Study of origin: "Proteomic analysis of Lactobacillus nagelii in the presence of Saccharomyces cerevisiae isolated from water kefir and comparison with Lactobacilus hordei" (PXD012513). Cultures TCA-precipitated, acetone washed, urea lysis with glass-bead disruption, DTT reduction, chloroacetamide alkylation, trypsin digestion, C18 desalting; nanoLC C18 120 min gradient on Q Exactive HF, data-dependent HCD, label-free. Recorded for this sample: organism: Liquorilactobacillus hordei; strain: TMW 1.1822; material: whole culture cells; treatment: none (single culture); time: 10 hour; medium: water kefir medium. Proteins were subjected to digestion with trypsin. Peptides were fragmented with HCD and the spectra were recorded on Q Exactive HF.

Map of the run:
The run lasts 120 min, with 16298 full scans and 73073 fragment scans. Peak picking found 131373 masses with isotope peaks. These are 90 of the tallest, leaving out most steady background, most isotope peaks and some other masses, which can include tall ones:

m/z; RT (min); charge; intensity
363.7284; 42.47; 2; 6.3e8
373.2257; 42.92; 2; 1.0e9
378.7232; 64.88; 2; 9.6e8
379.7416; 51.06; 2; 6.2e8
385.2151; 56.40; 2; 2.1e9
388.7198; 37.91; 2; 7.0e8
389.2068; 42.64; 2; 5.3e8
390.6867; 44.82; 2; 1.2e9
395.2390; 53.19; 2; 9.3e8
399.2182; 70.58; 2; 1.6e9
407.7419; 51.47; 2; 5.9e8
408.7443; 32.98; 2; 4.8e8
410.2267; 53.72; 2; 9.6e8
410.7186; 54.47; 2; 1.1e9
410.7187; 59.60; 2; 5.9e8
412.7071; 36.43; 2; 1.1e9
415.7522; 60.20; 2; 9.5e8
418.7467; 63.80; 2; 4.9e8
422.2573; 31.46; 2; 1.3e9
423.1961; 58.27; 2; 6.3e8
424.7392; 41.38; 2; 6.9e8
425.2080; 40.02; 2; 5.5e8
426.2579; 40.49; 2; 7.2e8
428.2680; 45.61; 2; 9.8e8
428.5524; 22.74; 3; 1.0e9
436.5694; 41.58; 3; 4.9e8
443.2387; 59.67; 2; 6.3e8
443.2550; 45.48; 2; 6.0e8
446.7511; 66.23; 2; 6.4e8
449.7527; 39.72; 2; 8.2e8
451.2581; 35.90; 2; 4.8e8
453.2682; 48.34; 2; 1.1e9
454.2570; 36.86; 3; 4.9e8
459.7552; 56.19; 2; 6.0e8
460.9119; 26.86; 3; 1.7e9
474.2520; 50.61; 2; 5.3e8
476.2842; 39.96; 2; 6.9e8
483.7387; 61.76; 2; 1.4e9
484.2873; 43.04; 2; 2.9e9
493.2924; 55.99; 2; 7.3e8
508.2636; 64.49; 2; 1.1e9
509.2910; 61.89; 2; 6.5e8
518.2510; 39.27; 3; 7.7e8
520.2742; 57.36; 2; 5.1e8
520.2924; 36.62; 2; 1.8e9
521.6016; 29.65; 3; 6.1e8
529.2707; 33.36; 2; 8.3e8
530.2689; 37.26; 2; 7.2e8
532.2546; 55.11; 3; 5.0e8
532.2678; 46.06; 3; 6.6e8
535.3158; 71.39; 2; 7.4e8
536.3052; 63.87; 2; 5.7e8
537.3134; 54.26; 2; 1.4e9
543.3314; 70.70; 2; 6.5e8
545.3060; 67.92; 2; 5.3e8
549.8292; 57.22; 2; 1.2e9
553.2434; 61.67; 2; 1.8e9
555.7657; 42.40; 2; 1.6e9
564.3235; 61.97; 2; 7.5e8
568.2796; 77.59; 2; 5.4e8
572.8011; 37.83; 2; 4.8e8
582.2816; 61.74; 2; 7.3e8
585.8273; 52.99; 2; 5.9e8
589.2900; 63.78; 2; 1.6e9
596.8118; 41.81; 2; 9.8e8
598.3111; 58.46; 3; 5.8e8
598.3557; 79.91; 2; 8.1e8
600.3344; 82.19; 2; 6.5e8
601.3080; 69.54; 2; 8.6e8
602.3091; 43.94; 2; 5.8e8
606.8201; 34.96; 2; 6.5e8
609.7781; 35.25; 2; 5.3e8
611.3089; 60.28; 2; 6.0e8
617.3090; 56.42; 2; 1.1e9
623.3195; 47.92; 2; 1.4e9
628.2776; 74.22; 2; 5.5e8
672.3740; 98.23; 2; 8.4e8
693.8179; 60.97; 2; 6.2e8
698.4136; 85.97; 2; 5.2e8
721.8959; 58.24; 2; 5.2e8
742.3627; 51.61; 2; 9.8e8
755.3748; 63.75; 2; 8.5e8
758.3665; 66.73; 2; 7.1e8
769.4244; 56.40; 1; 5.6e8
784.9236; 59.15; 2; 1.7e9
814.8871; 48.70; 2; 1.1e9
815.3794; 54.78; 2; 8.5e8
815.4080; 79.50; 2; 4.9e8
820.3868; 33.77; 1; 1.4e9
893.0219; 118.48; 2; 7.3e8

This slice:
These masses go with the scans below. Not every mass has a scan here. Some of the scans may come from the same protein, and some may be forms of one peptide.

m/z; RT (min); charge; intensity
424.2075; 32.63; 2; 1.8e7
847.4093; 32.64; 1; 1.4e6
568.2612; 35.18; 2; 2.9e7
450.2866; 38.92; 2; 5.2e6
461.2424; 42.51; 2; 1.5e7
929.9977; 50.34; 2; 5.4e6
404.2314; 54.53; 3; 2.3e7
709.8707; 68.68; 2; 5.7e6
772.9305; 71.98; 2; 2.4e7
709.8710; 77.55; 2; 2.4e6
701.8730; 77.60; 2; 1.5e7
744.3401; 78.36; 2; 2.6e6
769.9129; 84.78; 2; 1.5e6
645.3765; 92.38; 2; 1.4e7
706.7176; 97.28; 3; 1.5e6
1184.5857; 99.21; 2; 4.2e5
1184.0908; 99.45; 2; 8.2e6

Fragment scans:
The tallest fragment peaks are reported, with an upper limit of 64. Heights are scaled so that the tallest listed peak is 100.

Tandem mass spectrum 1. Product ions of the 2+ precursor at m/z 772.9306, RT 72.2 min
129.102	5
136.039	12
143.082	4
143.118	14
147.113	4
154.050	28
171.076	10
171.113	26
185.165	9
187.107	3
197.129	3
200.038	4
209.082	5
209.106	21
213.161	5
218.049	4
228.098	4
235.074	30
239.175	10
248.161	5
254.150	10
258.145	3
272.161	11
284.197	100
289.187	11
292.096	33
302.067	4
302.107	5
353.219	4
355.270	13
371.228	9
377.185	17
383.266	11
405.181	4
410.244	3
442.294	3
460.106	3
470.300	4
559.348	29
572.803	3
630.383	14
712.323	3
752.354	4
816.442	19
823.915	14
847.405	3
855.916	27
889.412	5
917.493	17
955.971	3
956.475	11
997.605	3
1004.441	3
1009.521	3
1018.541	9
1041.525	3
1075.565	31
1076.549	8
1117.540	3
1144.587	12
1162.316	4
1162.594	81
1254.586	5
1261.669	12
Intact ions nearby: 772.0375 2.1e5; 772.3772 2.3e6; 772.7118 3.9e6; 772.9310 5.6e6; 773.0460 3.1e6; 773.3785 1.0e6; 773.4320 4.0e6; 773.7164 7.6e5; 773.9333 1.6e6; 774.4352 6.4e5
Peak assignments: y1 +K = 147.113, y2 +T = 248.161, y5 +PTL = 559.348, y6 +A = 630.383, y8 +GE = 816.442, y9 +T = 917.493, y10 +T = 1018.541, y11 +G = 1075.565, y12 +S = 1162.594, y13 +V = 1261.669, b2 +GL = 171.113, b3 +L = 284.197, b4 +V = 383.266, b5 +S = 470.300, y1-H2O = 129.102, y12-H2O = 1144.587, y12-H2O++ = 572.803, a2 = 143.118, a4 = 355.270, internal LV-CO = 185.165, internal VS = 187.107, internal LV = 213.161
Putative IDs:
1. GLLVSGTTGEAPTLTK, 99%
Likely also present: SM[+15.9949]GITVPVIM[+15.9949]HLDHGNYEAAK (3+, m/z 772.38): b2 = 235.074, y3 = 289.187, b3 = 292.096, b4 = 405.181, y7 = 752.354, y8 = 889.412, y9 = 1004.441, y11 = 1254.586

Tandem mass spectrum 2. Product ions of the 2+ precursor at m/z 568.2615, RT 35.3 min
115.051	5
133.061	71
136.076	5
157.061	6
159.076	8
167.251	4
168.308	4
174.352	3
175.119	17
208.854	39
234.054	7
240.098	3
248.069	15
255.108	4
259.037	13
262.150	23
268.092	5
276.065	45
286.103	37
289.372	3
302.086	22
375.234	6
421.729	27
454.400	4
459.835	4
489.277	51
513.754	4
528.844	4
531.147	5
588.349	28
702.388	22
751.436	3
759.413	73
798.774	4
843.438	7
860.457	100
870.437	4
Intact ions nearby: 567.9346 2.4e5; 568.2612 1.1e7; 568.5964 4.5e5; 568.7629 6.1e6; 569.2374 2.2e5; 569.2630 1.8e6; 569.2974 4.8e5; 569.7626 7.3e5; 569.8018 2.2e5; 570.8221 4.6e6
Peak assignments: y1 +R = 175.119, y2 +S = 262.150, y3 +L = 375.234, y4 +N = 489.277, y5 +V = 588.349, y6 +N = 702.388, y7 +G = 759.413, y8 +T = 860.457, b2 +DC[+57.0215] = 276.065, y8-NH3 = 843.438, y8-H2O++ = 421.729, b5-NH3 = 531.147, a2 = 248.069, internal TG = 159.076
Putative IDs:
1. DC[+57.0215]TGNVNLSR, 99%

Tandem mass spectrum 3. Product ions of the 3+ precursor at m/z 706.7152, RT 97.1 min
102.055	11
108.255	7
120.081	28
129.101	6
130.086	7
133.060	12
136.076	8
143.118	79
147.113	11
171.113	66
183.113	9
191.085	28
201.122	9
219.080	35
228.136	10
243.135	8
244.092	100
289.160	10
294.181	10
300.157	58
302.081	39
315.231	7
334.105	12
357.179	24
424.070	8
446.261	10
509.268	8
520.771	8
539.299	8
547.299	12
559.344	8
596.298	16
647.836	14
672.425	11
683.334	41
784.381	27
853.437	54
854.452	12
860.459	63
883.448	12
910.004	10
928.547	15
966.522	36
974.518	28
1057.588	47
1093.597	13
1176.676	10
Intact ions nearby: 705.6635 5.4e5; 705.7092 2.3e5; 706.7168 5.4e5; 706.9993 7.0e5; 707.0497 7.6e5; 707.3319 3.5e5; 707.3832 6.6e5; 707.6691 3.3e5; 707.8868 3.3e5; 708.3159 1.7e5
Peak assignments: y1 +K = 147.113, y2 +F = 294.181, y4 +SQ = 509.268, y5 +S = 596.298, y6 +S = 683.334, y8 +GL = 853.437, y9 +L = 966.522, y11 +PI = 1176.676, y16++ = 860.459, y17++ +V = 910.004, y18++ +E = 974.518, b2 +GI = 171.113, b3 +E = 300.157, y1-H2O = 129.101, y1-NH3 = 130.086, a2 = 143.118, internal LS-H2O = 183.113, internal LS = 201.122, internal IE = 243.135, Imm-E = 102.055, Imm-F = 120.081
Putative IDs:
1. GIEVGGC[+57.0215]RLPILGLSSSQFK, 99%
Likely also present: DQIEQQIIDLAK (2+, m/z 707.39): b2 = 244.092, b3 = 357.179, y4 = 446.261, y5 = 559.344, y6 = 672.425, y8 = 928.547, y9 = 1057.588

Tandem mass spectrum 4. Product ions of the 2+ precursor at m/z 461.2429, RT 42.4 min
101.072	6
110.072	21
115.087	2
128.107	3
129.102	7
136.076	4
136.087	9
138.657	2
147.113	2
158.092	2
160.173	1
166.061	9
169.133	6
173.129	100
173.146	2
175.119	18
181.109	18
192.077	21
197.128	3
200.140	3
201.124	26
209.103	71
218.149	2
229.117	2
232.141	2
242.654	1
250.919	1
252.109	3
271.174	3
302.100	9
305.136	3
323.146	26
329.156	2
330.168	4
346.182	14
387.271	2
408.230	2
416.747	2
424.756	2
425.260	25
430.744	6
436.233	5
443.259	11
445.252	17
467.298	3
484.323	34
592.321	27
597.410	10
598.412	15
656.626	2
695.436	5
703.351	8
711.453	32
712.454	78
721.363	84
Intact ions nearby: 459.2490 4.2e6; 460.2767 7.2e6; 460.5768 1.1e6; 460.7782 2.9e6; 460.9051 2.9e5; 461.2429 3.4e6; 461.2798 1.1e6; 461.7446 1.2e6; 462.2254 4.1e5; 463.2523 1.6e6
Peak assignments: y1 +R = 175.119, y2 +G = 232.141, y3 +N = 346.182, y4 +V = 445.252, y5 +F = 592.321, y6 +E = 721.363, b2 +TV = 201.124, b3 +E = 330.168, y1-NH3 = 158.092, y3-NH3 = 329.156, y6-H2O = 703.351, a2 = 173.129
Putative IDs:
1. TVEFVNGR, 99%
Likely also present: AHNIPVLR (2+, m/z 460.28): b2 = 209.103, b3 = 323.146, y3 = 387.271, b4 = 436.233, y4 = 484.323, y5 = 597.410, y6 = 711.453

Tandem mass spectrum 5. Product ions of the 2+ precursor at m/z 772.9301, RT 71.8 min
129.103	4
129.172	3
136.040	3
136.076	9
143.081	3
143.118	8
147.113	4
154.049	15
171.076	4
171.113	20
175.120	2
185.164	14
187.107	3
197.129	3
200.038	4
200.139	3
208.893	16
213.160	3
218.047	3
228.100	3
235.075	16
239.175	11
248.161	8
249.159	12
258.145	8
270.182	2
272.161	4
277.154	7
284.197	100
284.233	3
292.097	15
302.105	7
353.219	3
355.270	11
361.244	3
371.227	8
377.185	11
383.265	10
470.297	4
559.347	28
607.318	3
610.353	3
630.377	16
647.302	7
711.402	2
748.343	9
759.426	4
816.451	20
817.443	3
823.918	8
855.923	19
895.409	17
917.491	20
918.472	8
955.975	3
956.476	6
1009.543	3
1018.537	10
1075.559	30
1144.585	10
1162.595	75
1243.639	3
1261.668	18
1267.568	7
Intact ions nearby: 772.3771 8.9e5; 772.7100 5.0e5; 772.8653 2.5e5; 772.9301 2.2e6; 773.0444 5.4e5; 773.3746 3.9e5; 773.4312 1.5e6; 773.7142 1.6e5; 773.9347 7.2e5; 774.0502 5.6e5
The same precursor as scan 1 and at about the same time. The peaks in common include scan 1's y5, y6, y8, y9, y10, y11, y12 and y13.
Peak assignments: y1 +K = 147.113, y2 +T = 248.161, y3 +L = 361.244, y5 +PT = 559.347, y6 +A = 630.377, y7 +E = 759.426, y8 +G = 816.451, y9 +T = 917.491, y10 +T = 1018.537, y11 +G = 1075.559, y12 +S = 1162.595, y13 +V = 1261.668, b2 +GL = 171.113, b3 +L = 284.197, b4 +V = 383.265, b5 +S = 470.297, y1-H2O = 129.103, y12-H2O = 1144.585, y13-H2O = 1243.639, b7-H2O = 610.353, b8-H2O = 711.402, a2 = 143.118, a4 = 355.270, internal LV-CO = 185.164, internal VS = 187.107, internal LV = 213.160
Putative IDs:
1. GLLVSGTTGEAPTLTK, 99%

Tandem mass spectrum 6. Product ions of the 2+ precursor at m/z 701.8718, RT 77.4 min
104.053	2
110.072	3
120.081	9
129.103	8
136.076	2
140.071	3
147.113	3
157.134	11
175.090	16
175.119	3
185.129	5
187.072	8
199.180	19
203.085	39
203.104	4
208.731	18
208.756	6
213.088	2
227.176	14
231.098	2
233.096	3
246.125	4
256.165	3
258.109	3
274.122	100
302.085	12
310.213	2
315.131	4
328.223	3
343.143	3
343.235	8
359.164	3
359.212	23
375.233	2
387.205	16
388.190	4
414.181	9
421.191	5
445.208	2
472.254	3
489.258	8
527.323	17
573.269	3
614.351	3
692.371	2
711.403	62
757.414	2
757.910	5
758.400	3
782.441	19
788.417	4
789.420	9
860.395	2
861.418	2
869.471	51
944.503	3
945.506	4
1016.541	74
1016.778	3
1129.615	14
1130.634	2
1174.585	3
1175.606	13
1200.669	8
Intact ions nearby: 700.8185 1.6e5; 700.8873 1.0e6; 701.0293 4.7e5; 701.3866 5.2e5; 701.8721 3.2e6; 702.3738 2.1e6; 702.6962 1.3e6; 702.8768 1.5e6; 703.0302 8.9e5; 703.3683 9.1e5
Peak assignments: y1 +K = 147.113, y3 +PV = 343.235, y5 +PS = 527.323, y6 +S = 614.351, y7 +P = 711.403, y8 +A = 782.441, y9 +S = 869.471, y10 +F = 1016.541, y11 +I = 1129.615, y12 +A = 1200.669, b2 +MA = 203.085, b3 +A = 274.122, b4 +I = 387.205, y1-H2O = 129.103, a2 = 175.090, a3 = 246.125, a4 = 359.212, internal AI-CO = 157.134, internal AI = 185.129, internal AAI = 256.165, Imm-M = 104.053, Imm-F = 120.081
Putative IDs:
1. MAAIFSAPSPSPVK, 99%

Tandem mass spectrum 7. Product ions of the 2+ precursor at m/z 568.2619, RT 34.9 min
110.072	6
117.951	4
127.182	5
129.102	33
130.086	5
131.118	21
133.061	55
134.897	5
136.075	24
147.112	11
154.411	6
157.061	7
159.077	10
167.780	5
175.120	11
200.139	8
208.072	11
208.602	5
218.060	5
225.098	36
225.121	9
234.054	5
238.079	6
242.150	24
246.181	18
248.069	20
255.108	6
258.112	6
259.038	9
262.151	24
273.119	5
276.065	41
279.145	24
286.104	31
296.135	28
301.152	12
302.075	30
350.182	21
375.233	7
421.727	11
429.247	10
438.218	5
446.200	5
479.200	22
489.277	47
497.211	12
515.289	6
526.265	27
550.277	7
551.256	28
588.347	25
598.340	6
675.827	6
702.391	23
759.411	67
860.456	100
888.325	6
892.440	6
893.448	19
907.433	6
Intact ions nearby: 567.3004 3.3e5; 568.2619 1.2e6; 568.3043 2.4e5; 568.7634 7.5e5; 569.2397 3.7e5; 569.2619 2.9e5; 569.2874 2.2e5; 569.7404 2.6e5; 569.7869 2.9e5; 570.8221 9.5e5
Same precursor as scan 2 and at about the same time. The peaks in common include that scan's y1, y2, y3, y4, y5, y6, y7 and y8.
Peak assignments: y1 +R = 175.120, y2 +S = 262.151, y3 +L = 375.233, y4 +N = 489.277, y5 +V = 588.347, y6 +N = 702.391, y7 +G = 759.411, y8 +T = 860.456, b2 +DC[+57.0215] = 276.065, y8-H2O++ = 421.727, a2 = 248.069, internal TGN-H2O = 255.108, internal TGN = 273.119
Putative IDs:
1. DC[+57.0215]TGNVNLSR, 99%

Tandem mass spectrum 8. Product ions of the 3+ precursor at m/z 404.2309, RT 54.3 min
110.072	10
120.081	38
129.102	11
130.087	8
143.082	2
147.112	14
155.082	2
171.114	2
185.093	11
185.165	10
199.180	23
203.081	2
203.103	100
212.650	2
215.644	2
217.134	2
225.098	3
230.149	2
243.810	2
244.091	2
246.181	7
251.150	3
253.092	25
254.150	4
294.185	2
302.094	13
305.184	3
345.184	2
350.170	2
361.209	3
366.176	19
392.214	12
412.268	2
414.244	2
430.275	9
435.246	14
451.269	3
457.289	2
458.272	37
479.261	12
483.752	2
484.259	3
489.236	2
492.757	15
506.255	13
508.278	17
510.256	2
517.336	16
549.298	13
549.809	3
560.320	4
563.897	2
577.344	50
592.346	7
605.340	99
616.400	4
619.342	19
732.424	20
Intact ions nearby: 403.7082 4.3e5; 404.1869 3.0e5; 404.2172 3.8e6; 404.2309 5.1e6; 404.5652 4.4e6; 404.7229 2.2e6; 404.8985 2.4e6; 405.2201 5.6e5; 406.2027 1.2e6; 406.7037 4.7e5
Peak assignments: y1 +K = 147.112, y3 +GT = 305.184, y4 +S = 392.214, y5 +N = 506.255, y6 +L = 619.342, y7 +L = 732.424, y8++ +H = 435.246, y9++ +D = 492.757, y10++ +I = 549.298, b4 = 479.261, b5 +L = 592.346, y1-H2O = 129.102, y1-NH3 = 130.087, y2-H2O = 230.149, y5-NH3 = 489.236, y9-H2O++ = 483.752, a2 = 199.180, a4 = 451.269, internal IDH = 366.176, Imm-H = 110.072
Putative IDs:
1. LIDHLLNSGTK, 99%

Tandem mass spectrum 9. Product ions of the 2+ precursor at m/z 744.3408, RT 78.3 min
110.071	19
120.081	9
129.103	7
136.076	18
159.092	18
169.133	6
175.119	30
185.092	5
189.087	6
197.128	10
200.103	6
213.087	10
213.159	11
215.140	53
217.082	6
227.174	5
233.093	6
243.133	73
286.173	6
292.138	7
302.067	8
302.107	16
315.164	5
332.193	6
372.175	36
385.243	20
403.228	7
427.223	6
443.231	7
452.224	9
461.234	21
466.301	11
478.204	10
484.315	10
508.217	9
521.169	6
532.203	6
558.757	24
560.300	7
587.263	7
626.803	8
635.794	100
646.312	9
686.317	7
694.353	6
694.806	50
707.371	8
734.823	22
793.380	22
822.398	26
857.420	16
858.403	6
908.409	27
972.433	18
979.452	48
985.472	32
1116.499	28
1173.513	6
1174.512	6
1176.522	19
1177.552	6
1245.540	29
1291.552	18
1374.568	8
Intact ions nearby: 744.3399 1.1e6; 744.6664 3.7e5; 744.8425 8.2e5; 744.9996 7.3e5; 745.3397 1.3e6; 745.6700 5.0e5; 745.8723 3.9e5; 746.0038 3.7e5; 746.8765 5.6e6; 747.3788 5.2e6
Peak assignments: y3 +QGK = 332.193, y4 +E = 461.234, y5 +V = 560.300, y6 +F = 707.371, y7 +D = 822.398, y9 +MY = 1116.499, y9++ = 558.757, y10 +E = 1245.540, b2 +IE = 243.133, b3 +E = 372.175, y1-H2O = 129.103, y3-NH3 = 315.164, a2 = 215.140, Imm-F = 120.081, Imm-Y = 136.076
Putative IDs:
1. IEEMYDFVEQGK, 99%

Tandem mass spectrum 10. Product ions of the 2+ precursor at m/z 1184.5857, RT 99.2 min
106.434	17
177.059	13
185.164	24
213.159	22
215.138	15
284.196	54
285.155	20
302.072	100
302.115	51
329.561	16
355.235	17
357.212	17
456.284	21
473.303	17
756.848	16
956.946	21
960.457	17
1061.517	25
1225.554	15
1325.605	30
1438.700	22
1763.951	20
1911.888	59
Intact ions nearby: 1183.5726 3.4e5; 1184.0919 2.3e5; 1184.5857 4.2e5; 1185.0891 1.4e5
Peak assignments: y5 = 473.303, y10 = 960.457, y11 +T = 1061.517, y13 +TY = 1325.605, y14 +L = 1438.700, y18 = 1911.888, b2 +IV = 213.159, b3 +A = 284.196, b4 +A = 355.235, b5 +T = 456.284, a2 = 185.164, internal LT = 215.138
Putative IDs:
1. IVAATPDNFLTYTGEDADALAAK selected as M+1, 90%

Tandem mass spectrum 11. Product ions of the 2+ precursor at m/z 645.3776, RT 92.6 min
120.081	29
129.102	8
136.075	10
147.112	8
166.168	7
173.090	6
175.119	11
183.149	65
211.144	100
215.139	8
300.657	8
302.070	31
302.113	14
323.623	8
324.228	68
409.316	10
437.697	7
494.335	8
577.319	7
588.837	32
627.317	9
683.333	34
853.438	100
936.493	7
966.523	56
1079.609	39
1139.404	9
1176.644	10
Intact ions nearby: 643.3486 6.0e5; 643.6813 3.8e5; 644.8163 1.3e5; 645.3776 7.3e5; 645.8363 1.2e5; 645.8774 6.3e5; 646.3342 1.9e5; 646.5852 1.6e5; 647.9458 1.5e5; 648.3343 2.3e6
Compared with scan 3, this peptide measures about 828.38 Da lighter. Shared peaks include scan 3's y1, y6, y8 and y9.
Peak assignments: y1 +K = 147.112, y6 = 683.333, y8 +GL = 853.438, y9 +L = 966.523, y10 +I = 1079.609, y11++ +P = 588.837, b2 +LP = 211.144, b3 +I = 324.228, b5 +LG = 494.335, y1-H2O = 129.102, a2 = 183.149, Imm-F = 120.081
Putative IDs:
1. LPILGLSSSQFK, 99%

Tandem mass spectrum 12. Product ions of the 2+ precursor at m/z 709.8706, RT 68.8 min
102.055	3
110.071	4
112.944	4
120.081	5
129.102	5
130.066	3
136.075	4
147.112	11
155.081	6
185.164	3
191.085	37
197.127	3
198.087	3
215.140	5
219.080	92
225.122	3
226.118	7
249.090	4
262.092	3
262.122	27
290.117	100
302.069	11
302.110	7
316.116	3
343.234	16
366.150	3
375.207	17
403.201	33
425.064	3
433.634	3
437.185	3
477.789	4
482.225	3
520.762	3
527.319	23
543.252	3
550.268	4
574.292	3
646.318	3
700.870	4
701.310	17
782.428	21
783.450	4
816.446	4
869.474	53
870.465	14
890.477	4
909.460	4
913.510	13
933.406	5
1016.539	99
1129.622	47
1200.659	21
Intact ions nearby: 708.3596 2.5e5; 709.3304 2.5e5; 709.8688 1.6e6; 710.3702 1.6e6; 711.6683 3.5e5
Against scan 6, the neutral mass is about 16.00 Da heavier. Shared peaks include scan 6's y1, y3, y5, y9, y10, y11 and y12. Moved by the same mass: scan 6's b2 to 219.080, b3 to 290.117, b4 to 403.201.
Peak assignments: y1 +K = 147.112, y3 +PV = 343.234, y5 +PS = 527.319, y9 = 869.474, y10 +F = 1016.539, y11 +I = 1129.622, y12 +A = 1200.659, b2 +M[+15.9949]A = 219.080, b3 +A = 290.117, b4 +I = 403.201, b5 +F = 550.268, y1-H2O = 129.102, b2-CH4SO = 155.081, b3-CH4SO = 226.118, a2 = 191.085, a3 = 262.122, a4 = 375.207, precursor-H2O++ = 700.870, internal PV = 197.127, Imm-F = 120.081
Putative IDs:
1. M[+15.9949]AAIFSAPSPSPVK, 99%

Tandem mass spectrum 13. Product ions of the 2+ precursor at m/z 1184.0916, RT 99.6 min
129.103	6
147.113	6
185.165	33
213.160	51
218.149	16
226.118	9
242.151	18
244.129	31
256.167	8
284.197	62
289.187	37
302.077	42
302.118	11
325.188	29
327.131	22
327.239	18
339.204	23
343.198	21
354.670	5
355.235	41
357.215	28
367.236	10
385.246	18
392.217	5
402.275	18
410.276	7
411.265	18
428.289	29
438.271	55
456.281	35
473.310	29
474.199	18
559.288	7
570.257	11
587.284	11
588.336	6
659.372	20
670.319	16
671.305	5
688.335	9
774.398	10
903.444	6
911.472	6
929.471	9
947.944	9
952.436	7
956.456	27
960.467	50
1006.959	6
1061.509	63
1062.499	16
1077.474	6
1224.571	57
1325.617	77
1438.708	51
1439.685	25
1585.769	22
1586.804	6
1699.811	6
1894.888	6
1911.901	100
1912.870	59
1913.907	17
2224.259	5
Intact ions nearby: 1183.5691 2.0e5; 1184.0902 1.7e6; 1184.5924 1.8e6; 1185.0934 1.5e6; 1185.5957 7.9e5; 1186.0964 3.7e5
Peak assignments: y1 +K = 147.113, y2 +A = 218.149, y3 +A = 289.187, y4 +L = 402.275, y5 +A = 473.310, y6 +D = 588.336, y7 +A = 659.372, y8 +D = 774.398, y9 +E = 903.444, y10 +G = 960.467, y11 +T = 1061.509, y12 +Y = 1224.571, y13 +T = 1325.617, y14 +L = 1438.708, y15 +F = 1585.769, y16 +N = 1699.811, y18 +PD = 1911.901, y18++ = 956.456, b2 +IV = 213.160, b3 +A = 284.197, b4 +A = 355.235, b5 +T = 456.281, b9 = 929.471, b18 = 1894.888, y1-H2O = 129.103, y4-NH3 = 385.246, y18-NH3++ = 947.944, b5-H2O = 438.271, b9-H2O = 911.472, a2 = 185.165, a4 = 327.239, a5 = 428.289, internal AAT-H2O = 226.118, internal VAA = 242.151, internal AAT = 244.129, internal ALA = 256.167, internal PDN = 327.131, internal VAAT = 343.198, internal PDNF = 474.199, internal PDNFL = 587.284
Putative IDs:
1. IVAATPDNFLTYTGEDADALAAK, 99%

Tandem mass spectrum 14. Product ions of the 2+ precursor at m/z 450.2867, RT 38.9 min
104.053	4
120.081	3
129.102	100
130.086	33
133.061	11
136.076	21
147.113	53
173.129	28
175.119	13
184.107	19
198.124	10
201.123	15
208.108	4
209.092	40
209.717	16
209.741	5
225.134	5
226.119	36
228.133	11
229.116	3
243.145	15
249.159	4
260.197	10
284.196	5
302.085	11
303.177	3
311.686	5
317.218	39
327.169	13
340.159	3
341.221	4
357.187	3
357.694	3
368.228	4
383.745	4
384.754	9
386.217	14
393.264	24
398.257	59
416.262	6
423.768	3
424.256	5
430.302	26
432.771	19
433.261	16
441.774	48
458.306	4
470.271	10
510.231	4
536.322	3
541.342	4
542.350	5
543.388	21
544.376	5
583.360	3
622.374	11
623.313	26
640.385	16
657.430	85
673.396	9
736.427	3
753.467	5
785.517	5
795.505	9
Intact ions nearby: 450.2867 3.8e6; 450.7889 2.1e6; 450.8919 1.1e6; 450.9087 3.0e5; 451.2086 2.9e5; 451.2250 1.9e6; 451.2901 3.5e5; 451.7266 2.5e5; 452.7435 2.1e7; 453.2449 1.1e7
Peak assignments: y1 +K = 147.113, y2 +I = 260.197, y3 +G = 317.218, y4 +I = 430.302, y5 +I = 543.388, y6 +N = 657.430, y7 +K = 785.517, y7++ = 393.264, b2 +NK = 243.145, b3 +N = 357.187, b4 +I = 470.271, b5 +I = 583.360, b6 +G = 640.385, b7 +I = 753.467, y1-H2O = 129.102, y1-NH3 = 130.086, y7-NH3++ = 384.754, b2-H2O = 225.134, b2-NH3 = 226.119, b3-NH3 = 340.159, b6-H2O = 622.374, b6-H2O++ = 311.686, b7-NH3 = 736.427, b7-H2O++ = 368.228, precursor-NH3++ = 441.774, internal NI = 228.133, internal IIG = 284.196
Putative IDs:
1. NKNIIGIK, 99%

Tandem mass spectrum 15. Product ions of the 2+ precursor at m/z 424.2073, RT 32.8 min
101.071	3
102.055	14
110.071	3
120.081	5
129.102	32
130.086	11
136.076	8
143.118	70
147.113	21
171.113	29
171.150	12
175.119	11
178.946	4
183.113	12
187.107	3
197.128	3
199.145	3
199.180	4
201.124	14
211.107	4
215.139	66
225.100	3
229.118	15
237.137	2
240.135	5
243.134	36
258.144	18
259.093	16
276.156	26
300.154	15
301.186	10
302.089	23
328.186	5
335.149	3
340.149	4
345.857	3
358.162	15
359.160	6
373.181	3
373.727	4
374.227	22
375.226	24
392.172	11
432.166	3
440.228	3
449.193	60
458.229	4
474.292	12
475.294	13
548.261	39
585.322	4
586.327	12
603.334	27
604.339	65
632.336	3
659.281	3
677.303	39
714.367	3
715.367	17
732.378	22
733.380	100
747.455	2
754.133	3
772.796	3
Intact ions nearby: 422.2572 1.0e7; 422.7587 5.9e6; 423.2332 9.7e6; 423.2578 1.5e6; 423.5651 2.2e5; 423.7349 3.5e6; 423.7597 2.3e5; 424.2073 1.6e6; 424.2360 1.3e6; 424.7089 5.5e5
Against scan 3, the neutral mass is about 1270.72 Da lighter. Recurring here: scan 3's b2 and b3. Moved by the same mass, divided by the ion's charge: scan 3's y16++ to 225.100 (y4++ here).
Peak assignments: y1 +R = 175.119, y2 +C[+57.0215] = 335.149, y3 +G = 392.172, y4 +G = 449.193, y4++ = 225.100, y5 +V = 548.261, y6 +E = 677.303, b2 +GI = 171.113, b3 +E = 300.154, y4-NH3 = 432.166, a2 = 143.118, Imm-E = 102.055
Putative IDs:
1. GIEVGGC[+57.0215]R, 99%
Likely also present: IEEVVEK (2+, m/z 423.23): y1 = 147.113, b2 = 243.134, y2 = 276.156, y3 = 375.226, y4 = 474.292, y5 = 603.334, y6 = 732.378

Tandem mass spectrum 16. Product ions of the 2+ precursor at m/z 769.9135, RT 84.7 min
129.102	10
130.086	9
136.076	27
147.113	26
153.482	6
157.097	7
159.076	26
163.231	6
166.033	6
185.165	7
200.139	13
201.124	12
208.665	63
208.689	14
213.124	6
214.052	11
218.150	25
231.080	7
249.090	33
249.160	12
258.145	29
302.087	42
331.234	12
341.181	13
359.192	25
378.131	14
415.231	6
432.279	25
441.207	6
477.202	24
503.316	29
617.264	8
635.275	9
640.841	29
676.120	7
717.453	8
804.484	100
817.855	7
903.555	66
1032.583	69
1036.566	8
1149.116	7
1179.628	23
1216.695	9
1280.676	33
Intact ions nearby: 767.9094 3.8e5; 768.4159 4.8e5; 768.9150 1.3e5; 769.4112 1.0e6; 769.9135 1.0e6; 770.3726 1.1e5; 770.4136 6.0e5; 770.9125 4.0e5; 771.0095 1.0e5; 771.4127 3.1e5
Peak assignments: y1 +K = 147.113, y2 +A = 218.150, y3 +L = 331.234, y4 +T = 432.279, y5 +A = 503.316, y7 +TI = 717.453, y8 +S = 804.484, y9 +V = 903.555, y10 +E = 1032.583, y11 +M[+15.9949] = 1179.628, y12 +T = 1280.676, y12++ = 640.841, b2 +TG = 159.076, b3 +V = 258.145, b4 +T = 359.192, b6 +M[+15.9949]E = 635.275, y1-H2O = 129.102, y1-NH3 = 130.086, y2-H2O = 200.139, y2-NH3 = 201.124, b4-H2O = 341.181, b6-H2O = 617.264, internal GV = 157.097, internal TM[+15.9949]-H2O = 231.080, internal TM[+15.9949] = 249.090, internal TM[+15.9949]E = 378.131, internal VTM[+15.9949]E = 477.202
Putative IDs:
1. TGVTM[+15.9949]EVSTIATLAK selected as M+1, 99%

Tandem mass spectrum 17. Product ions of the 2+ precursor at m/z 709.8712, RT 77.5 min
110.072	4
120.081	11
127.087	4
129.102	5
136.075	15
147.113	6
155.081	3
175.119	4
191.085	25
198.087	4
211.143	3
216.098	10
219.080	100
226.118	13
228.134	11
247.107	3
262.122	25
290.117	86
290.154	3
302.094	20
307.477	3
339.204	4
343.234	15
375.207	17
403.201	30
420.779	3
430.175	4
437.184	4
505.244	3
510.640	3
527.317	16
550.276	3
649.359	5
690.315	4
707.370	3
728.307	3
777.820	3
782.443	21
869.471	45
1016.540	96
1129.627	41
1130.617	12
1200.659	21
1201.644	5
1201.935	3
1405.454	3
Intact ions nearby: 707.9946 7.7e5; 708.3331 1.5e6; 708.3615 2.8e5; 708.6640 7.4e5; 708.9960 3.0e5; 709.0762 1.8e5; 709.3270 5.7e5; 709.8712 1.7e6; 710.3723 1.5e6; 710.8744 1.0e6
Same precursor as scan 12, but 9 min later. Recurring here: scan 12's b4, y1, y3, y5, y9, y10, y11 and y12.
Peak assignments: y1 +K = 147.113, y3 +PV = 343.234, y5 +PS = 527.317, y8 +APS = 782.443, y9 +S = 869.471, y10 +F = 1016.540, y11 +I = 1129.627, y12 +A = 1200.659, b2 +M[+15.9949]A = 219.080, b3 +A = 290.117, b4 +I = 403.201, y1-H2O = 129.102, b2-CH4SO = 155.081, b3-CH4SO = 226.118, b4-CH4SO = 339.204, a2 = 191.085, a3 = 262.122, a4 = 375.207, Imm-F = 120.081
Putative IDs:
1. M[+15.9949]AAIFSAPSPSPVK, 99%

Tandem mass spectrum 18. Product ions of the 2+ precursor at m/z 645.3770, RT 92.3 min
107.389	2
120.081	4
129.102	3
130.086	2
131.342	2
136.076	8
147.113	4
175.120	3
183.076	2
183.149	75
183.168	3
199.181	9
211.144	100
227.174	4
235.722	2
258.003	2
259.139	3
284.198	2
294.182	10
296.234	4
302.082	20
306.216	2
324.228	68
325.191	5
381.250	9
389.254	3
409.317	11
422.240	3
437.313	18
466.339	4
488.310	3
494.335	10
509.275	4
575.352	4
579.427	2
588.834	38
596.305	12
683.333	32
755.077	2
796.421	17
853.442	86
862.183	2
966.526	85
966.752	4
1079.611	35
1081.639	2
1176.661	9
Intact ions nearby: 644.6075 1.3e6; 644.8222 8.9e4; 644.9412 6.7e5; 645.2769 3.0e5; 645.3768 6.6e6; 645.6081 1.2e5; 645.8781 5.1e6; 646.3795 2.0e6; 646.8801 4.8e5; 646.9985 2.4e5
Same precursor as scan 11 and at about the same time. Recurring here: that scan's b3, b5, y1, y6, y8, y9, y10 and y11++.
Peak assignments: y1 +K = 147.113, y2 +F = 294.182, y3 +Q = 422.240, y4 +S = 509.275, y5 +S = 596.305, y6 +S = 683.333, y7 +L = 796.421, y8 +G = 853.442, y9 +L = 966.526, y10 +I = 1079.611, y11 +P = 1176.661, y11++ = 588.834, b2 +LP = 211.144, b3 +I = 324.228, b4 +L = 437.313, b5 +G = 494.335, y1-H2O = 129.102, y1-NH3 = 130.086, b3-H2O = 306.216, a2 = 183.149, a3 = 296.234, a4 = 409.317, a5 = 466.339, internal IL-CO = 199.181, internal IL = 227.174, internal ILG = 284.198, internal PILG = 381.250, Imm-F = 120.081
Putative IDs:
1. LPILGLSSSQFK, 99%

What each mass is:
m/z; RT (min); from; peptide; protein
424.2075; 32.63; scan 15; GIEVGGC[+57.0215]R; dapA
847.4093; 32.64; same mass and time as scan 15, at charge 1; GIEVGGC[+57.0215]R; dapA
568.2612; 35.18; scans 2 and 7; DC[+57.0215]TGNVNLSR; dapA
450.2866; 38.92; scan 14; NKNIIGIK; dapA
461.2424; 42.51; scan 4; TVEFVNGR; dapA
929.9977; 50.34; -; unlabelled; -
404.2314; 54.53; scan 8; LIDHLLNSGTK; dapA
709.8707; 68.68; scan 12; M[+15.9949]AAIFSAPSPSPVK; dapA
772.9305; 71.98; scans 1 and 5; GLLVSGTTGEAPTLTK; dapA
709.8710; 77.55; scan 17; M[+15.9949]AAIFSAPSPSPVK; dapA
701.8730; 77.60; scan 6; MAAIFSAPSPSPVK; dapA
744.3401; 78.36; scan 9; IEEMYDFVEQGK; dapA
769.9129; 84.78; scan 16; TGVTM[+15.9949]EVSTIATLAK selected as M+1; dapA
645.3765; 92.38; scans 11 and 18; LPILGLSSSQFK; dapA
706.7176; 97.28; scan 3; GIEVGGC[+57.0215]RLPILGLSSSQFK; dapA
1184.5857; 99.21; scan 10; IVAATPDNFLTYTGEDADALAAK selected as M+1; dapA
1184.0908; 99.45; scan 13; IVAATPDNFLTYTGEDADALAAK; dapA

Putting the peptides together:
- Scans 1, 2, 3, 4, 5, 6, 7, 8, 9, 10, 11, 12, 13, 14, 15, 16, 17 and 18: 12 peptides of 4-hydroxy-tetrahydrodipicolinate synthase (dapA, A0A3S6QPS5, Liquorilactobacillus hordei). These scans cover residues 30-56, 66-73, 143-198, 217-228, 243-256 and 263-282 of its 290 residues.